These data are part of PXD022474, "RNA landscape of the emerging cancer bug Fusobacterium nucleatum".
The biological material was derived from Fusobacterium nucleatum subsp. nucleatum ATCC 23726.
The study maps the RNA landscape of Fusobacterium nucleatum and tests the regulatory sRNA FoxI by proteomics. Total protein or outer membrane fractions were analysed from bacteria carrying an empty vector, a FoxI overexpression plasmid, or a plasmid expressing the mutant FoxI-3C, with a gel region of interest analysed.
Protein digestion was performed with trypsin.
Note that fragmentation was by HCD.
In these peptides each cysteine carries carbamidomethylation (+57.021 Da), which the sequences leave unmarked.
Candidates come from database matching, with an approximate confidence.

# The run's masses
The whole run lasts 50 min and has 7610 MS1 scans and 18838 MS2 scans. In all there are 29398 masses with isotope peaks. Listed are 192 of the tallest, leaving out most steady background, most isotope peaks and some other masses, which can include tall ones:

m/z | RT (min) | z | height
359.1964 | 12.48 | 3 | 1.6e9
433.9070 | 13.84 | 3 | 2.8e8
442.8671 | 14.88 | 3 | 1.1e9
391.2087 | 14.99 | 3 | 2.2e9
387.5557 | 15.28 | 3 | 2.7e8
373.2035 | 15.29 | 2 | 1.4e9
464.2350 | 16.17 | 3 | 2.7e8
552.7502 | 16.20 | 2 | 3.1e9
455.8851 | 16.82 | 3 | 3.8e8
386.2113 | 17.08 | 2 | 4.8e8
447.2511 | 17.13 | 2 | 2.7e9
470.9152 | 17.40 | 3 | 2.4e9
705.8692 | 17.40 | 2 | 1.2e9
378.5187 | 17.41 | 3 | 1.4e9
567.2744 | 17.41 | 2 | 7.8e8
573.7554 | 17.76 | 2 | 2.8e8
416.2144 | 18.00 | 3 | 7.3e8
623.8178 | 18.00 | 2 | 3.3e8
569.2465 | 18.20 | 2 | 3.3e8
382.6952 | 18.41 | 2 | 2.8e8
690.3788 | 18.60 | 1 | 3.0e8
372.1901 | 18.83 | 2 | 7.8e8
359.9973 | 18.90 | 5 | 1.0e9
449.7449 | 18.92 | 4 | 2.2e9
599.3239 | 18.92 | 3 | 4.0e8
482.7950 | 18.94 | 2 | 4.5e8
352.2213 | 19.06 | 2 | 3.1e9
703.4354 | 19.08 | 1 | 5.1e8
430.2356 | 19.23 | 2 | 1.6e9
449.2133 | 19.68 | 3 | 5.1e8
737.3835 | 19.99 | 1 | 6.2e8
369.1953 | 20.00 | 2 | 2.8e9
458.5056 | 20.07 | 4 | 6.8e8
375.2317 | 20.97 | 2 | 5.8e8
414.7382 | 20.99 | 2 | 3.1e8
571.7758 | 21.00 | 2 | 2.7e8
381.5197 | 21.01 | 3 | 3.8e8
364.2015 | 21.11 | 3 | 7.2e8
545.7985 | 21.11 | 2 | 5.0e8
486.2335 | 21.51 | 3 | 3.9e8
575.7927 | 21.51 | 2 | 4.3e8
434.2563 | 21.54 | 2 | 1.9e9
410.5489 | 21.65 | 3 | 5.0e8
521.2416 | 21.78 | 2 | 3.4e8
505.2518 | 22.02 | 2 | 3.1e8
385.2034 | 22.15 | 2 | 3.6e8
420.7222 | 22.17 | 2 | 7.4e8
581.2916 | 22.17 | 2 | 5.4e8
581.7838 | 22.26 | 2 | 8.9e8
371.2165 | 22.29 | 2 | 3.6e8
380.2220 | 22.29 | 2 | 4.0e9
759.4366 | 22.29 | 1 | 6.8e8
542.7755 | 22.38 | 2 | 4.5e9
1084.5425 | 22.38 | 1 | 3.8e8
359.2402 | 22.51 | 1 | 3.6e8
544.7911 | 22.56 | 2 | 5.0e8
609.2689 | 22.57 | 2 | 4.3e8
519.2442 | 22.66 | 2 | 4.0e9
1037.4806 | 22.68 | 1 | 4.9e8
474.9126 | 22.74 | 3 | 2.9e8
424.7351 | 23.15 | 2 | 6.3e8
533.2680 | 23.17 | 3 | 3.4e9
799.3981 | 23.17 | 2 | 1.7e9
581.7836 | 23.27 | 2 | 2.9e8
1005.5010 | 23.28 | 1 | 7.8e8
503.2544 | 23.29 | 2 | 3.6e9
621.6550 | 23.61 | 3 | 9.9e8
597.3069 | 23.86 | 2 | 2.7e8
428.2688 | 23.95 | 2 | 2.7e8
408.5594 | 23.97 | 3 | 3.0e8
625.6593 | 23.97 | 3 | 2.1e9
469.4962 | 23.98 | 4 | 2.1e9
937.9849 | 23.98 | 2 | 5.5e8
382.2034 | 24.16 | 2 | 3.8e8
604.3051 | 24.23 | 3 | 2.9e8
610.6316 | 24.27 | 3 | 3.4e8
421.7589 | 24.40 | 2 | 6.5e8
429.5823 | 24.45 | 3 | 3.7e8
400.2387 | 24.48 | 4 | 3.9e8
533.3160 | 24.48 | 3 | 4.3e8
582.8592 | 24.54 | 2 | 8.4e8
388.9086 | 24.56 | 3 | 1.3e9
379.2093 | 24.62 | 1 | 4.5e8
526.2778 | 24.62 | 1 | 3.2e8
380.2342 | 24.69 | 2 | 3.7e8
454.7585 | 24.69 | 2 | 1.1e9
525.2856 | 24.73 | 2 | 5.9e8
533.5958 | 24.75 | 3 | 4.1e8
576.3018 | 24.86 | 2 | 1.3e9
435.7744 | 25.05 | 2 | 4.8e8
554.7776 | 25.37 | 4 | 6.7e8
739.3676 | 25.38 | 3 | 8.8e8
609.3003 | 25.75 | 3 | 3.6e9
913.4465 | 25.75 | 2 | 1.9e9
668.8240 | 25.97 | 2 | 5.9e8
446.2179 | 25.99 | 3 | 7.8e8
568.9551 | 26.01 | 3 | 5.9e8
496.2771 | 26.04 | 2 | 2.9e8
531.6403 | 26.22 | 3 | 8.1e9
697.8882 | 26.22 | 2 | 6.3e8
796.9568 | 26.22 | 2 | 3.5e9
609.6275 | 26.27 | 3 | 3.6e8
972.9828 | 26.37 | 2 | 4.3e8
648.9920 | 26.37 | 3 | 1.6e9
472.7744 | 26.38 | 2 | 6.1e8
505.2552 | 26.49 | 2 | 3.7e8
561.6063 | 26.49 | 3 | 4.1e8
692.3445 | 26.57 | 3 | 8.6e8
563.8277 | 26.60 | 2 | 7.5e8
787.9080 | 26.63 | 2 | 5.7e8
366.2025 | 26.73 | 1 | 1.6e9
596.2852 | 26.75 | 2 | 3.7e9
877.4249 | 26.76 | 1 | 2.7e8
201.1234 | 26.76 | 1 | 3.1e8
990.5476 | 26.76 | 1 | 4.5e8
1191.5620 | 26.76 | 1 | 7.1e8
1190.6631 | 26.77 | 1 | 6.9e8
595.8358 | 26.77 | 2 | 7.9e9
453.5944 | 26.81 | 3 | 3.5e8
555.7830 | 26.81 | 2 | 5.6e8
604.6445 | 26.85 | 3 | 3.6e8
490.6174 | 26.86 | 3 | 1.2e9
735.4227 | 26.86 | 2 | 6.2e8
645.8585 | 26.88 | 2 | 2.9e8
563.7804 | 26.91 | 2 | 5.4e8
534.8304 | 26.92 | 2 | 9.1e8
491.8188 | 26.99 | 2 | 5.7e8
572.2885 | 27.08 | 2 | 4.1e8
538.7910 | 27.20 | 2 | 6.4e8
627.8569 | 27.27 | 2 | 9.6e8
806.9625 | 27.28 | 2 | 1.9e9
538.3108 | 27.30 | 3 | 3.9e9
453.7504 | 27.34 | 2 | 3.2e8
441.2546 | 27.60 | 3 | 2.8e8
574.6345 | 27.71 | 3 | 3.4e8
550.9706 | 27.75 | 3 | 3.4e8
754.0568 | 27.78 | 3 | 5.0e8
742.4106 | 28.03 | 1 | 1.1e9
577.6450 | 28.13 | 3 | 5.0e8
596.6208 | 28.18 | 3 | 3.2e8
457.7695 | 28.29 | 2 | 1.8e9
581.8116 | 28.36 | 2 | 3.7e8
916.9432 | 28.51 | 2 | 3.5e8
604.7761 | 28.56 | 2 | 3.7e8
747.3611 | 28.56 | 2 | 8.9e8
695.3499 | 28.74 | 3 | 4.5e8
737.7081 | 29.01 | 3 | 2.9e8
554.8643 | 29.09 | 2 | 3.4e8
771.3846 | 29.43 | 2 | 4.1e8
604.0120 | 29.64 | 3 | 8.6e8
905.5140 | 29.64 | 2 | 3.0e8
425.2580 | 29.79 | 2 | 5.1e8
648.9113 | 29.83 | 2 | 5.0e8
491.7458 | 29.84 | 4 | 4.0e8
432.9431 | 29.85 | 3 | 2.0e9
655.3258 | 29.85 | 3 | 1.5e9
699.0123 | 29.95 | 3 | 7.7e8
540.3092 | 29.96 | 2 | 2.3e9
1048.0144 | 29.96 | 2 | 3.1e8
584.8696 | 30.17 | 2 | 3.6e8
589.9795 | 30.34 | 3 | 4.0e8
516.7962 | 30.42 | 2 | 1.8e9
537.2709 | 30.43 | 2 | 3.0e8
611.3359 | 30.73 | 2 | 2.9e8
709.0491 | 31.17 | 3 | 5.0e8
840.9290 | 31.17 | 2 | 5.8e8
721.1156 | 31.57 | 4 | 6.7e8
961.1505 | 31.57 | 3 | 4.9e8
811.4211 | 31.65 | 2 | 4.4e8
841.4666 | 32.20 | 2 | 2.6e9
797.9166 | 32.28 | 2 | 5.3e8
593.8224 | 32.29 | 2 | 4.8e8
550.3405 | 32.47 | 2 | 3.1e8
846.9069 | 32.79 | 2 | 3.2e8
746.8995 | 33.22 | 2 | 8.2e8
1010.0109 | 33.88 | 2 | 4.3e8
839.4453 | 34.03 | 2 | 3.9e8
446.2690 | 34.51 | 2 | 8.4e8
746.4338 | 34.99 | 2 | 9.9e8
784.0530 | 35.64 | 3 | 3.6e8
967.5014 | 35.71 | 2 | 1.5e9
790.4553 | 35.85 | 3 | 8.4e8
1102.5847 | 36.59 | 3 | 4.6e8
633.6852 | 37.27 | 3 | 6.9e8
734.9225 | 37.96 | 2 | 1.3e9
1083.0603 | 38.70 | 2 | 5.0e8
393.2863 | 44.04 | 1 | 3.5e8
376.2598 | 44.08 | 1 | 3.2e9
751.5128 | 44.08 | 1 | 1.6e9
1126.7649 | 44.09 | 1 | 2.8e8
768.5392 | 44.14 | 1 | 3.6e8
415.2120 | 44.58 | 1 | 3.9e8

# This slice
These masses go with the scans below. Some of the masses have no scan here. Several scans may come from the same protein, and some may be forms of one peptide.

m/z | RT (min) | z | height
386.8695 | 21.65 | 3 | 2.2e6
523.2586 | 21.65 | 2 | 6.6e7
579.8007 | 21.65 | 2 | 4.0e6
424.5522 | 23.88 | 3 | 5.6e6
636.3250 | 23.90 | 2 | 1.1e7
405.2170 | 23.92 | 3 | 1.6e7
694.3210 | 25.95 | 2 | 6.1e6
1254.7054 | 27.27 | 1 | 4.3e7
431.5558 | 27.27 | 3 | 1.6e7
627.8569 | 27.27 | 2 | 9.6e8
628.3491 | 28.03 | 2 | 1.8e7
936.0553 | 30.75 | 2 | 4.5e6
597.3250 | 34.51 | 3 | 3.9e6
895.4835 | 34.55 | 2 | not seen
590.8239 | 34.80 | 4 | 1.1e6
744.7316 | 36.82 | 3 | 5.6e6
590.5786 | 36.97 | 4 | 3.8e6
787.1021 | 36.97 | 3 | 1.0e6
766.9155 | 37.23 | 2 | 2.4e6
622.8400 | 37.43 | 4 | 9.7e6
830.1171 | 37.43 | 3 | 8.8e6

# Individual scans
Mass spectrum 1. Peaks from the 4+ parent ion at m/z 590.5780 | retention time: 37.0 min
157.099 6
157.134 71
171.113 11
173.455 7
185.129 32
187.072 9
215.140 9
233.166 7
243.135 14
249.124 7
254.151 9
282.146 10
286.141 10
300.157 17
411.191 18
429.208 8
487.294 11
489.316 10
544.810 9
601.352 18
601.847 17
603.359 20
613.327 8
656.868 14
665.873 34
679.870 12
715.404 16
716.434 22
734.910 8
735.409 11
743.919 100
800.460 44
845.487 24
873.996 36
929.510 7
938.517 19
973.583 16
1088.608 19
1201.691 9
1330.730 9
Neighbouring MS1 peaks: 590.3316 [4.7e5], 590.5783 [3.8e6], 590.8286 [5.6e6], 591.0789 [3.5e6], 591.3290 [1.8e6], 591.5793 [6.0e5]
Annotation:
ion	m/z
y4	489.316
y5 +N	603.359
y7 +EI	845.487
y8 +K	973.583
y8^2	487.294
y9 +D	1088.608
y9^2	544.810
y10 +L	1201.691
y10^2	601.352
y11 +E	1330.730
y11^2	665.873
y12^2 +V	715.404
y13^2 +G	743.919
y14^2 +L	800.460
y15^2 +F	873.996
y16^2 +E	938.517
b2 +AL	185.129
b6	613.327
y11-H2O^2	656.868
y13-H2O^2	734.910
y13-NH3^2	735.409
y16-H2O^2	929.510
a2	157.134
int(GV)	157.099
int(GL)	171.113
int(EG)	187.072
int(LE-CO)	215.140
int(LE)	243.135
int(LEG-H2O)	282.146
int(GVE)	286.141
int(LEG)	300.157
Proposed peptide: ALEGLEFLGVELDKEINSVRK 99%

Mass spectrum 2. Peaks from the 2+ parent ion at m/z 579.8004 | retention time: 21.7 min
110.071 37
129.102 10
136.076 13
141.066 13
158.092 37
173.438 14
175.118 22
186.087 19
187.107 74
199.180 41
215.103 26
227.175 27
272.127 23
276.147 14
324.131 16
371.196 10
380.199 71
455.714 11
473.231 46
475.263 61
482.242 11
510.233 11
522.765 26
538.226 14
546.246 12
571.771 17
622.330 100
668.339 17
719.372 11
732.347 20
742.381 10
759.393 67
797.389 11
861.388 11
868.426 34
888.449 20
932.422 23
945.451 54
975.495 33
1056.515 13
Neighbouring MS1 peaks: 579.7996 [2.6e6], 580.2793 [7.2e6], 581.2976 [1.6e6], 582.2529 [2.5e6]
Annotation:
ion	m/z
y1 +R	175.118
y4 +SM(+15.99)H	546.246
y6 +SV	732.347
y7 +E	861.388
y8 +A	932.422
b2 +IL	227.175
y1-NH3	158.092
y7-CH4SO	797.389
y8-CH4SO	868.426
a2	199.180
imm. H	110.071
Proposed peptide: ILAESVSM(+15.99)HR 98%

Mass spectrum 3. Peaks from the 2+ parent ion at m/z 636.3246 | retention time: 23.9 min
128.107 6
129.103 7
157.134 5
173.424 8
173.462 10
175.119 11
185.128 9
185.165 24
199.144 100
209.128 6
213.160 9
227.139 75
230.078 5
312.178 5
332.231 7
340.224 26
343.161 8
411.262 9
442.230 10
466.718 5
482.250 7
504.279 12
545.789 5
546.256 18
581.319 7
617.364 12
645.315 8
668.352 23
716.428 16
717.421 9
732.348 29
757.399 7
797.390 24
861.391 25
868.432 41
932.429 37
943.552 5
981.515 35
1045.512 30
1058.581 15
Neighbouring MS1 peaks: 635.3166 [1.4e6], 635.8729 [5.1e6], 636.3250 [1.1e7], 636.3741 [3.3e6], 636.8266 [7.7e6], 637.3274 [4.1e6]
Relative to scan 2, the neutral mass is about 113.05 Da heavier. Shared peaks include scan 2's y1, y6, y7 and y8. Shifted by that mass: that scan's b2 to 340.224 (b3 here).
Annotation:
ion	m/z
y1 +R	175.119
y2 +H	312.178
y5 +VSM(+15.99)	645.315
y6 +S	732.348
y7 +E	861.391
y8 +A	932.429
y8^2	466.718
y9 +L	1045.512
b2 +(+42.01)-AI	227.139
b3 +L	340.224
b4 +A	411.262
y4-CH4SO	482.250
y5-CH4SO	581.319
y6-CH4SO	668.352
y7-CH4SO	797.390
y8-CH4SO	868.432
y9-CH4SO	981.515
b2-H2O	209.128
a2	199.144
int(LA-CO)	157.134
int(LA)	185.128
Proposed peptide: (+42.01)-AILAESVSM(+15.99)HR 85%

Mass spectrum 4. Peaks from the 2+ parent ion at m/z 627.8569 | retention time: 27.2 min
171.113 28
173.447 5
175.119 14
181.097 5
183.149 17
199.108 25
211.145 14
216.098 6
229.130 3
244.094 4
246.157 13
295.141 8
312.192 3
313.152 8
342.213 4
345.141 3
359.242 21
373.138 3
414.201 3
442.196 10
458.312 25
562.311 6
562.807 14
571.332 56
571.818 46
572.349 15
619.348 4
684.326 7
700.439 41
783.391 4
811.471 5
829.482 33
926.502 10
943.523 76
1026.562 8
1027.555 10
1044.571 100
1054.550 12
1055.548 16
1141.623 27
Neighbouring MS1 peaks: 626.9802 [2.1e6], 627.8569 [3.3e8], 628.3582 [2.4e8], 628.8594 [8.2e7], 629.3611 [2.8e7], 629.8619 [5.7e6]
Annotation:
ion	m/z
y1 +R	175.119
y2 +A	246.157
y3 +I	359.242
y4 +V	458.312
y6 +EL	700.439
y7 +E	829.482
y8 +N	943.523
y9 +T	1044.571
y10 +P	1141.623
b2 +IP	211.145
b3 +T	312.192
b6 +NEE	684.326
y2-NH3	229.130
y3-NH3	342.213
y7-H2O	811.471
y8-NH3	926.502
y9-H2O	1026.562
y9-NH3	1027.555
y10-H2O^2	562.311
y10-NH3^2	562.807
a2	183.149
precursor-NH3^2	619.348
int(PT-CO)	171.113
int(PT-H2O)	181.097
int(PT)	199.108
int(TN)	216.098
int(NE)	244.094
int(PTN-H2O)	295.141
int(PTN)	313.152
int(TNE)	345.141
int(NEE)	373.138
int(PTNE)	442.196
Proposed peptide: IPTNEELVIAR 99%

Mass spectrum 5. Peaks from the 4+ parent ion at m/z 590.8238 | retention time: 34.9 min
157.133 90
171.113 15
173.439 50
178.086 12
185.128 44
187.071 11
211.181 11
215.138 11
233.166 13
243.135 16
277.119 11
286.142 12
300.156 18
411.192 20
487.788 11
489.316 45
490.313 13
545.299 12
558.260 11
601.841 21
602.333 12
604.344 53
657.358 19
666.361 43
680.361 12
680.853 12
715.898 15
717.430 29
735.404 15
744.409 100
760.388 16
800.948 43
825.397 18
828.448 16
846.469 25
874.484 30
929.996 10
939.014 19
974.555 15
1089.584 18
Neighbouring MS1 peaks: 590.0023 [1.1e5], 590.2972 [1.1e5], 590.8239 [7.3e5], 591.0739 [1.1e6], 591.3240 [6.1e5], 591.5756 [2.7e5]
Against scan 1, this peptide measures about 0.98 Da heavier. Recurring here: scan 1's b2 and y4. Moved by the same mass, divided by the ion's charge: scan 1's y5 to 604.344, y7 to 846.469, y8 to 974.555, y8^2 to 487.788, y9 to 1089.584.
Annotation:
ion	m/z
y4	489.316
y5 +N(+0.98)	604.344
y6 +I	717.430
y7 +E	846.469
y8 +K	974.555
y8^2	487.788
y9 +D	1089.584
y9^2	545.299
y10^2 +L	601.841
y11^2 +E	666.361
y12^2 +V	715.898
y13^2 +G	744.409
y14^2 +L	800.948
y15^2 +F	874.484
y16^2 +E	939.014
b2 +AL	185.128
b7	760.388
y7-H2O	828.448
y11-H2O^2	657.358
y13-H2O^2	735.404
y16-H2O^2	929.996
a2	157.133
int(GL)	171.113
int(EG)	187.071
int(LE-CO)	215.138
int(LE)	243.135
int(EF)	277.119
int(GVE)	286.142
int(LEG)	300.156
Proposed peptide: ALEGLEFLGVELDKEIN(+0.98)SVRK 99%

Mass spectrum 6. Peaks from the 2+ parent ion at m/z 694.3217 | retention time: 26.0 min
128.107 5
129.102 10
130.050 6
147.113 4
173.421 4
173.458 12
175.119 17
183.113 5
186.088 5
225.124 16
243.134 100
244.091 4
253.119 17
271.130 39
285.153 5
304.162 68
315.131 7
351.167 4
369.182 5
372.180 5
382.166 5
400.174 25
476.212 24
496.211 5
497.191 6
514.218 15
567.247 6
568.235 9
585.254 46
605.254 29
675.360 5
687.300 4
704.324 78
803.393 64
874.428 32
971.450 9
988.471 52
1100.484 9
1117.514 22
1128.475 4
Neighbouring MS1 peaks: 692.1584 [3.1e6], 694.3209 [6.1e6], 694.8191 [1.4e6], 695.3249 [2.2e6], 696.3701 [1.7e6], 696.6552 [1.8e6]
Annotation:
ion	m/z
y1 +R	175.119
y2 +E	304.162
y4 +GD	476.212
y5 +E	605.254
y6 +V	704.324
y7 +V	803.393
y8 +A	874.428
y9 +N	988.471
y10 +E	1117.514
b2 +(+42.01)-DL	271.130
b3 +E	400.174
b4 +N	514.218
b5 +A	585.254
y6-NH3	687.300
y9-NH3	971.450
y10-NH3	1100.484
b2-H2O	253.119
b3-H2O	382.166
b4-NH3	497.191
b5-H2O	567.247
a1	130.050
a2	243.134
a3	372.180
int(NA)	186.088
int(EN)	244.091
int(ENA)	315.131
Proposed peptide: (+42.01)-DLENAVVEGDER 30%

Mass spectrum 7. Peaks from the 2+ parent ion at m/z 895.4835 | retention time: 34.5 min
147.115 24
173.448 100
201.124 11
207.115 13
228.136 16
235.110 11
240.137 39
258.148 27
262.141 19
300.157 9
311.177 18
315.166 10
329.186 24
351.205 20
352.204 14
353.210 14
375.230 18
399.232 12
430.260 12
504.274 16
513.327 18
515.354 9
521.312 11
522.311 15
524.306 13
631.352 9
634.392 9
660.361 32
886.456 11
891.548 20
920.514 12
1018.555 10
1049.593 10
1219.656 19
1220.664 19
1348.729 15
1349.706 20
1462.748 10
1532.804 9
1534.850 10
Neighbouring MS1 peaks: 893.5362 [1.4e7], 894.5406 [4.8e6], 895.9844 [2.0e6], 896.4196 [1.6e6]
Annotation:
ion	m/z
y1 +K	147.115
y2 +D	262.141
y3 +L	375.230
y4 +E	504.274
y6 +GV	660.361
y8 +FL	920.514
y11 +GLE	1219.656
y12 +E	1348.729
y14 +AL	1532.804
b2 +EK	258.148
b3 +A	329.186
b2-H2O	240.137
b3-H2O	311.177
int(LEG)	300.157
y11 isotope	1220.664
Proposed peptide: EKALEGLEFLGVELDK 99%

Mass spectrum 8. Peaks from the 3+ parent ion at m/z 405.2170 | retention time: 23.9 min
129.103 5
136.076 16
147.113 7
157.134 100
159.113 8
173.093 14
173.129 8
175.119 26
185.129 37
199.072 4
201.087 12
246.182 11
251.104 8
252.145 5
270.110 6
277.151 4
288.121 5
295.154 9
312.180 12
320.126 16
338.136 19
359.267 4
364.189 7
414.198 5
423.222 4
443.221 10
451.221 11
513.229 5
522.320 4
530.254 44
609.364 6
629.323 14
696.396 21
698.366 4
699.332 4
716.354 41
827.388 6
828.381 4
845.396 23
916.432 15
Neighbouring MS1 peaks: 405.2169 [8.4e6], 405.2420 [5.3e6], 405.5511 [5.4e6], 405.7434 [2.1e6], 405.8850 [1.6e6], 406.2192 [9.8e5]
Annotation:
ion	m/z
y1 +R	175.119
y2 +H	312.180
y3 +M	443.221
y4 +S	530.254
y5 +V	629.323
y6 +S	716.354
y7 +E	845.396
y8 +A	916.432
b2 +AI	185.129
y2-NH3	295.154
y4-NH3	513.229
y6-NH3	699.332
y7-H2O	827.388
y7-H2O^2	414.198
a2	157.134
int(AE-CO)	173.093
int(AE)	201.087
int(AES-H2O)	270.110
int(AES)	288.121
Proposed peptide: AILAESVSMHR 99%

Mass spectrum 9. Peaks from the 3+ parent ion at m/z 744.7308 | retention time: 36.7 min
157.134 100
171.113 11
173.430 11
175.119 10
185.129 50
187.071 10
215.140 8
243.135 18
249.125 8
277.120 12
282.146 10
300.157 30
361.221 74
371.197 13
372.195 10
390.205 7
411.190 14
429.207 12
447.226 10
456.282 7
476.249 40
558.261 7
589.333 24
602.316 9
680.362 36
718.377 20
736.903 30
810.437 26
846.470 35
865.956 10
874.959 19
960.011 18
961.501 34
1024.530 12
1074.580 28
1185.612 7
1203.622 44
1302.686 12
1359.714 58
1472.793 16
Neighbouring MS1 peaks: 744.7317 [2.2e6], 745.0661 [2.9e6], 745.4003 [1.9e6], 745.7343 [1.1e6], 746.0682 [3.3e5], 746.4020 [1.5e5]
Against scan 5, this peptide measures about 128.10 Da lighter. Shared peaks include scan 5's b2. Shifted by that mass: scan 5's y4 to 361.221 (y3 here), y5 to 476.249 (y4 here), y6 to 589.333 (y5 here), y7 to 718.377 (y6 here), y8 to 846.470 (y7 here).
Annotation:
ion	m/z
y1 +R	175.119
y3 +SV	361.221
y4 +N(+0.98)	476.249
y5 +I	589.333
y6 +E	718.377
y7 +K	846.470
y8 +D	961.501
y9 +L	1074.580
y10 +E	1203.622
y10^2	602.316
y11 +V	1302.686
y12 +G	1359.714
y12^2	680.362
y13 +L	1472.793
y13^2	736.903
y14^2 +F	810.437
y15^2 +E	874.959
y17^2 +GL	960.011
y18^2 +E	1024.530
b2 +AL	185.129
b4 +EG	371.197
y10-H2O	1185.612
y15-H2O^2	865.956
a2	157.134
int(GL)	171.113
int(EG)	187.071
int(LE-CO)	215.140
int(LE)	243.135
int(EF-CO)	249.125
int(EF)	277.120
int(LEG-H2O)	282.146
int(LEG)	300.157
int(LEF-H2O)	372.195
int(LEF)	390.205
int(GLEF)	447.226
Proposed peptide: ALEGLEFLGVELDKEIN(+0.98)SVR 99%

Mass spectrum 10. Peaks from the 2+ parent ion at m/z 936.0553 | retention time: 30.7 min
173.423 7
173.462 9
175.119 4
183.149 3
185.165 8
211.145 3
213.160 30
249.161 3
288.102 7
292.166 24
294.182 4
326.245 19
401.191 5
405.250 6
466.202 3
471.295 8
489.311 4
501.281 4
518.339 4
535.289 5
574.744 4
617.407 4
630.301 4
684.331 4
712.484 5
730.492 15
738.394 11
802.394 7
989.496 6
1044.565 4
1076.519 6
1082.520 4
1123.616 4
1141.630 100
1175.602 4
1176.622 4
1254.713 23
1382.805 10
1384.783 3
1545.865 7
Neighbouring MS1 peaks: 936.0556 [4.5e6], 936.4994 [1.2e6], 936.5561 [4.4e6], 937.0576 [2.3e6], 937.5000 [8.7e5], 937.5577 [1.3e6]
Compared with scan 4, this peptide measures about 616.40 Da heavier. Shared peaks include that scan's y1, y9 and y10.
Annotation:
ion	m/z
y1 +R	175.119
y9	1044.565
y10 +P	1141.630
y11 +I	1254.713
y12 +K	1382.805
y13 +Y	1545.865
b2 +VL	213.160
b3 +I	326.245
b4 +Y	489.311
b5 +K	617.407
b6 +I	730.492
y10-H2O	1123.616
b4-H2O	471.295
b6-H2O	712.484
a2	185.165
int(IP-CO)	183.149
int(IP)	211.145
int(YK)	292.166
int(IYK)	405.250
int(LIYK)	518.339
Proposed peptide: VLIYKIPTNEELVIAR 90%

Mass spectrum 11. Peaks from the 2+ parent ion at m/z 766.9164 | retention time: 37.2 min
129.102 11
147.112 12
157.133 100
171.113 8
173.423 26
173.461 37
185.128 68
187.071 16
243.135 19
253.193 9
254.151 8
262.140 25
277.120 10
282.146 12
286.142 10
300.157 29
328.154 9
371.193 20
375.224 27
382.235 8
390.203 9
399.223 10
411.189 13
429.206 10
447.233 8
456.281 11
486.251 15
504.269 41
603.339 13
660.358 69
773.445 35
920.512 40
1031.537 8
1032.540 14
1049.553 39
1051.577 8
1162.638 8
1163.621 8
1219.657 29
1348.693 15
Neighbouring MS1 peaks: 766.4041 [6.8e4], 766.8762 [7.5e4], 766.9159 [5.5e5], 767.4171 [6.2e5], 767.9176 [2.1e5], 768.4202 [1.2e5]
Relative to scan 7, this peptide measures about 257.13 Da lighter. Shared peaks include scan 7's y1, y2, y3, y4, y6, y8 and y11.
Annotation:
ion	m/z
y1 +K	147.112
y2 +D	262.140
y3 +L	375.224
y4 +E	504.269
y5 +V	603.339
y6 +G	660.358
y7 +L	773.445
y8 +F	920.512
y9 +E	1049.553
y10 +L	1162.638
y11 +G	1219.657
y12 +E	1348.693
b2 +AL	185.128
b4 +EG	371.193
y1-H2O	129.102
y4-H2O	486.251
y9-H2O	1031.537
y9-NH3	1032.540
a2	157.133
int(GL)	171.113
int(EG)	187.071
int(LE)	243.135
int(EF)	277.120
int(LEG-H2O)	282.146
int(GVE)	286.142
int(LEG)	300.157
int(LEF)	390.203
int(LGVE)	399.223
Proposed peptide: ALEGLEFLGVELDK 99%

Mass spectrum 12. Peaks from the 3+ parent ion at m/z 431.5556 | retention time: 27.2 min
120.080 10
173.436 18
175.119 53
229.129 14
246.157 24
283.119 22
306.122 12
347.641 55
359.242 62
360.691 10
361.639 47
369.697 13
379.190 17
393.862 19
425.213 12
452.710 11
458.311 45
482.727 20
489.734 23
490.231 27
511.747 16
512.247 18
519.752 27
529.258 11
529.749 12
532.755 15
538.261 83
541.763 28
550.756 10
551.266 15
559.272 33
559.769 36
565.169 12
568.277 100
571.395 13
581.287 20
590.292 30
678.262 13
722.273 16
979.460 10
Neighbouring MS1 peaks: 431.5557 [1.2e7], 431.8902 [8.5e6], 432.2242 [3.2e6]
Compared with scan 4, the neutral mass is about 37.95 Da heavier. Recurring here: scan 4's y1, y2, y3 and y4. Moved by the same mass: scan 4's b6 to 722.273.
Annotation:
ion	m/z
y1 +R	175.119
y2 +A	246.157
y3 +I	359.242
y4 +V	458.311
y5 +L	571.395
y6^2 +E(+37.95)	369.697
y9^2 +TNE	541.763
y10^2 +P	590.292
y10^3	393.862
b6	722.273
y2-NH3	229.129
y6-H2O^2	360.691
y7-H2O^2	425.213
y8-NH3^2	482.727
y9-H2O^2	532.755
y10-H2O^2	581.287
Proposed peptide: IPTNEELVIAR + a calcium ion in place of two protons (+37.947 Da) (site open) 90%

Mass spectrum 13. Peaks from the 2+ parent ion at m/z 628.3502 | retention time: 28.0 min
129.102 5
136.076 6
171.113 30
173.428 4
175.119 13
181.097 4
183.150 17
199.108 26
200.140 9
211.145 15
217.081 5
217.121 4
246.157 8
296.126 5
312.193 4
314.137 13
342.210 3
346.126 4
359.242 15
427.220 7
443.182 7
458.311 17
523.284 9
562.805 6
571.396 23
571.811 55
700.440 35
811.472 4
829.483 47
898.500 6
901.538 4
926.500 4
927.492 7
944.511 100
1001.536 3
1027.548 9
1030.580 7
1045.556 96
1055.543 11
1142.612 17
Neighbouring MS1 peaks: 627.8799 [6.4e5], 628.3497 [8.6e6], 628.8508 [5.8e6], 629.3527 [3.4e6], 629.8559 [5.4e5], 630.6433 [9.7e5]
Relative to scan 4, the neutral mass is about 0.99 Da heavier. Shared peaks include scan 4's b2, b3, y1, y2, y3, y4, y6 and y7. Moved by the same mass: that scan's y8 to 944.511, y9 to 1045.556, y10 to 1142.612.
Annotation:
ion	m/z
y1 +R	175.119
y2 +A	246.157
y3 +I	359.242
y4 +V	458.311
y5 +L	571.396
y6 +E	700.440
y7 +E	829.483
y8 +N(+0.98)	944.511
y9 +T	1045.556
y9^2	523.284
y10 +P	1142.612
y10^2	571.811
b2 +IP	211.145
b3 +T	312.193
b4 +N(+0.98)	427.220
y7-H2O	811.472
y8-H2O	926.500
y8-NH3	927.492
y9-H2O	1027.548
y10-H2O^2	562.805
a2	183.150
int(PT-CO)	171.113
int(PT-H2O)	181.097
int(PT)	199.108
int(TN(+0.98))	217.081
int(PTN(+0.98)-H2O)	296.126
int(PTN(+0.98))	314.137
int(TN(+0.98)E)	346.126
int(PTN(+0.98)E)	443.182
Proposed peptide: IPTN(+0.98)EELVIAR 99%

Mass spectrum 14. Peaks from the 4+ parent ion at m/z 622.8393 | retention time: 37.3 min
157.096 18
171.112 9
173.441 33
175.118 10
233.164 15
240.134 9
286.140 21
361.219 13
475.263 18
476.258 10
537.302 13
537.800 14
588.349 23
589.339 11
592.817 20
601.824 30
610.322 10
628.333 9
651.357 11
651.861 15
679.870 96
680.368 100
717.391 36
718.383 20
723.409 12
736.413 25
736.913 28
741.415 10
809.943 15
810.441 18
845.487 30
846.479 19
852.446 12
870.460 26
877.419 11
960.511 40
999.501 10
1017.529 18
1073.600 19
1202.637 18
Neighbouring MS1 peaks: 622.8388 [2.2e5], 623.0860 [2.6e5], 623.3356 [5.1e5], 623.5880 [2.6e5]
Against scan 7, this peptide measures about 698.38 Da heavier. Shifted by that mass: that scan's y1 to 845.487 (y7 here), y2 to 960.511 (y8 here), y3 to 1073.600 (y9 here), y4 to 1202.637 (y10 here).
Annotation:
ion	m/z
y1 +R	175.118
y3 +SV	361.219
y4 +N	475.263
y5 +I	588.349
y6 +E	717.391
y7 +K	845.487
y8 +D	960.511
y9 +L	1073.600
y9^2	537.302
y10 +E	1202.637
y10^2	601.824
y11^2 +V	651.357
y12^2 +G	679.870
y13^2 +L	736.413
y14^2 +F	809.943
b6	628.333
b7 +L	741.415
b8 +E	870.460
b9 +F	1017.529
y10-H2O^2	592.817
b2-H2O	240.134
b6-H2O	610.322
b7-H2O	723.409
b8-H2O	852.446
int(GV)	157.096
int(GL)	171.112
int(GVE)	286.140
y9^2 isotope	537.800
y11^2 isotope	651.861
y12^2 isotope	680.368
y13^2 isotope	736.913
y14^2 isotope	810.441
Proposed peptide: EKALEGLEFLGVELDKEINSVR 99%

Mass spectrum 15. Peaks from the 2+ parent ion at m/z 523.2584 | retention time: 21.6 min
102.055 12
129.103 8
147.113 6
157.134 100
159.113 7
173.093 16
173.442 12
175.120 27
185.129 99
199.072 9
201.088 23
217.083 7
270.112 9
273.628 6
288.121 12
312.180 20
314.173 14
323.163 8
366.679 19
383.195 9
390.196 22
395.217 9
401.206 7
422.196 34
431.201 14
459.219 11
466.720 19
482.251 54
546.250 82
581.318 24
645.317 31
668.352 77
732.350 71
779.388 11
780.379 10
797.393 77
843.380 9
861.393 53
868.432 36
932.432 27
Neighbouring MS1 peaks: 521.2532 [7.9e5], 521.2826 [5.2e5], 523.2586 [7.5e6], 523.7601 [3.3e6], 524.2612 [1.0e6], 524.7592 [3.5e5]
Compared with scan 2, the neutral mass is about 113.08 Da lighter. The two peak together, so the shorter may have broken off the longer in the ion source. Recurring here: scan 2's y1, y4, y6, y7 and y8.
Annotation:
ion	m/z
y1 +R	175.120
y2 +H	312.180
y3 +M(+15.99)	459.219
y4 +S	546.250
y4^2	273.628
y5 +V	645.317
y5^2	323.163
y6 +S	732.350
y6^2	366.679
y7 +E	861.393
y7^2	431.201
y8 +A	932.432
y8^2	466.720
b2 +LA	185.129
b3 +E	314.173
b4 +S	401.206
y3-CH4SO	395.217
y4-CH4SO	482.251
y5-CH4SO	581.318
y6-CH4SO	668.352
y7-CH4SO	797.393
y7-H2O	843.380
y7-H2O^2	422.196
y8-CH4SO	868.432
b4-H2O	383.195
a2	157.134
int(AE-CO)	173.093
int(ES-H2O)	199.072
int(AE)	201.088
int(ES)	217.083
int(AES-H2O)	270.112
int(AES)	288.121
imm. E	102.055
Proposed peptide: LAESVSM(+15.99)HR 99%

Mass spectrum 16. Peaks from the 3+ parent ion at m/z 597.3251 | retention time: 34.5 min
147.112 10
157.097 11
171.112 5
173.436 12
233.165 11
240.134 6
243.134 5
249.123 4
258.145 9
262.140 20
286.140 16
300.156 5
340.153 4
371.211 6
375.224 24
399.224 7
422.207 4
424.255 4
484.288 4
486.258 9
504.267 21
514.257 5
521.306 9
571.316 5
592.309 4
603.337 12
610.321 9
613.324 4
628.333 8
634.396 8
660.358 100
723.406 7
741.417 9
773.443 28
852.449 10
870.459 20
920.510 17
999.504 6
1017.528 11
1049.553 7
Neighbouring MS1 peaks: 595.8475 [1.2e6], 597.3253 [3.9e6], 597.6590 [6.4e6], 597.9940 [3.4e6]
The same neutral mass as scan 7, at another charge and at about the same time. Shared peaks include scan 7's b2, y1, y2, y3, y4, y6 and y8.
Annotation:
ion	m/z
y1 +K	147.112
y2 +D	262.140
y3 +L	375.224
y4 +E	504.267
y5 +V	603.337
y6 +G	660.358
y7 +L	773.443
y8 +F	920.510
y9 +E	1049.553
b2 +EK	258.145
b6	628.333
b7 +L	741.417
b7^2	371.211
b8 +E	870.459
b9 +F	1017.528
y4-H2O	486.258
b2-H2O	240.134
b4-H2O	424.255
b7-H2O	723.406
b8-H2O	852.449
int(GV)	157.097
int(GL)	171.112
int(LE)	243.134
int(GVE)	286.140
int(LEG)	300.156
int(LGVE)	399.224
Proposed peptide: EKALEGLEFLGVELDK 99%

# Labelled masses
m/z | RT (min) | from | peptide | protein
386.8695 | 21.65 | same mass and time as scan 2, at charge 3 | ILAESVSM(+15.99)HR | ackA
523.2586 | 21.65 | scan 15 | LAESVSM(+15.99)HR | ackA
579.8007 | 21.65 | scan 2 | ILAESVSM(+15.99)HR | ackA
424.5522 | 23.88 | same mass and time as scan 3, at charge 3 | (+42.01)-AILAESVSM(+15.99)HR | ackA
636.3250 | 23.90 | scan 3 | (+42.01)-AILAESVSM(+15.99)HR | ackA
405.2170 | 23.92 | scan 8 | AILAESVSMHR | ackA
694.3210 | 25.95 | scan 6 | (+42.01)-DLENAVVEGDER (only a guess) | ackA, if the peptide is right
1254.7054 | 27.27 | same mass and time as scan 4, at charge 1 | IPTNEELVIAR | ackA
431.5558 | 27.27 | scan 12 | IPTNEELVIAR with a calcium ion in place of two protons (+37.947 Da); the site is not settled | ackA
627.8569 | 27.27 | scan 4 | IPTNEELVIAR | ackA
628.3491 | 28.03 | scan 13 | IPTN(+0.98)EELVIAR | ackA
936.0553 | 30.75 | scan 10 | VLIYKIPTNEELVIAR | ackA
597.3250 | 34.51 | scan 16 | EKALEGLEFLGVELDK | ackA
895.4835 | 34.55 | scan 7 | EKALEGLEFLGVELDK | ackA
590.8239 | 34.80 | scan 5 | ALEGLEFLGVELDKEIN(+0.98)SVRK | ackA
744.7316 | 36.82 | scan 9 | ALEGLEFLGVELDKEIN(+0.98)SVR | ackA
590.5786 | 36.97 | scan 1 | ALEGLEFLGVELDKEINSVRK | ackA
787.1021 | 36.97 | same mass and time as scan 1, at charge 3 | ALEGLEFLGVELDKEINSVRK | ackA
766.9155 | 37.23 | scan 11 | ALEGLEFLGVELDK | ackA
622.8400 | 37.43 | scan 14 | EKALEGLEFLGVELDKEINSVR | ackA
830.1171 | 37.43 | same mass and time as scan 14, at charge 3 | EKALEGLEFLGVELDKEINSVR | ackA

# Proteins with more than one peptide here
- Scans 1, 2, 3, 4, 5, 7, 8, 9, 10, 11, 12, 13, 14, 15 and 16: 10 peptides of Acetate kinase (ackA, Q8RED7). These scans cover residues 298-308, 341-363 and 376-391 of its 398 residues. Scan 6 may belong here too.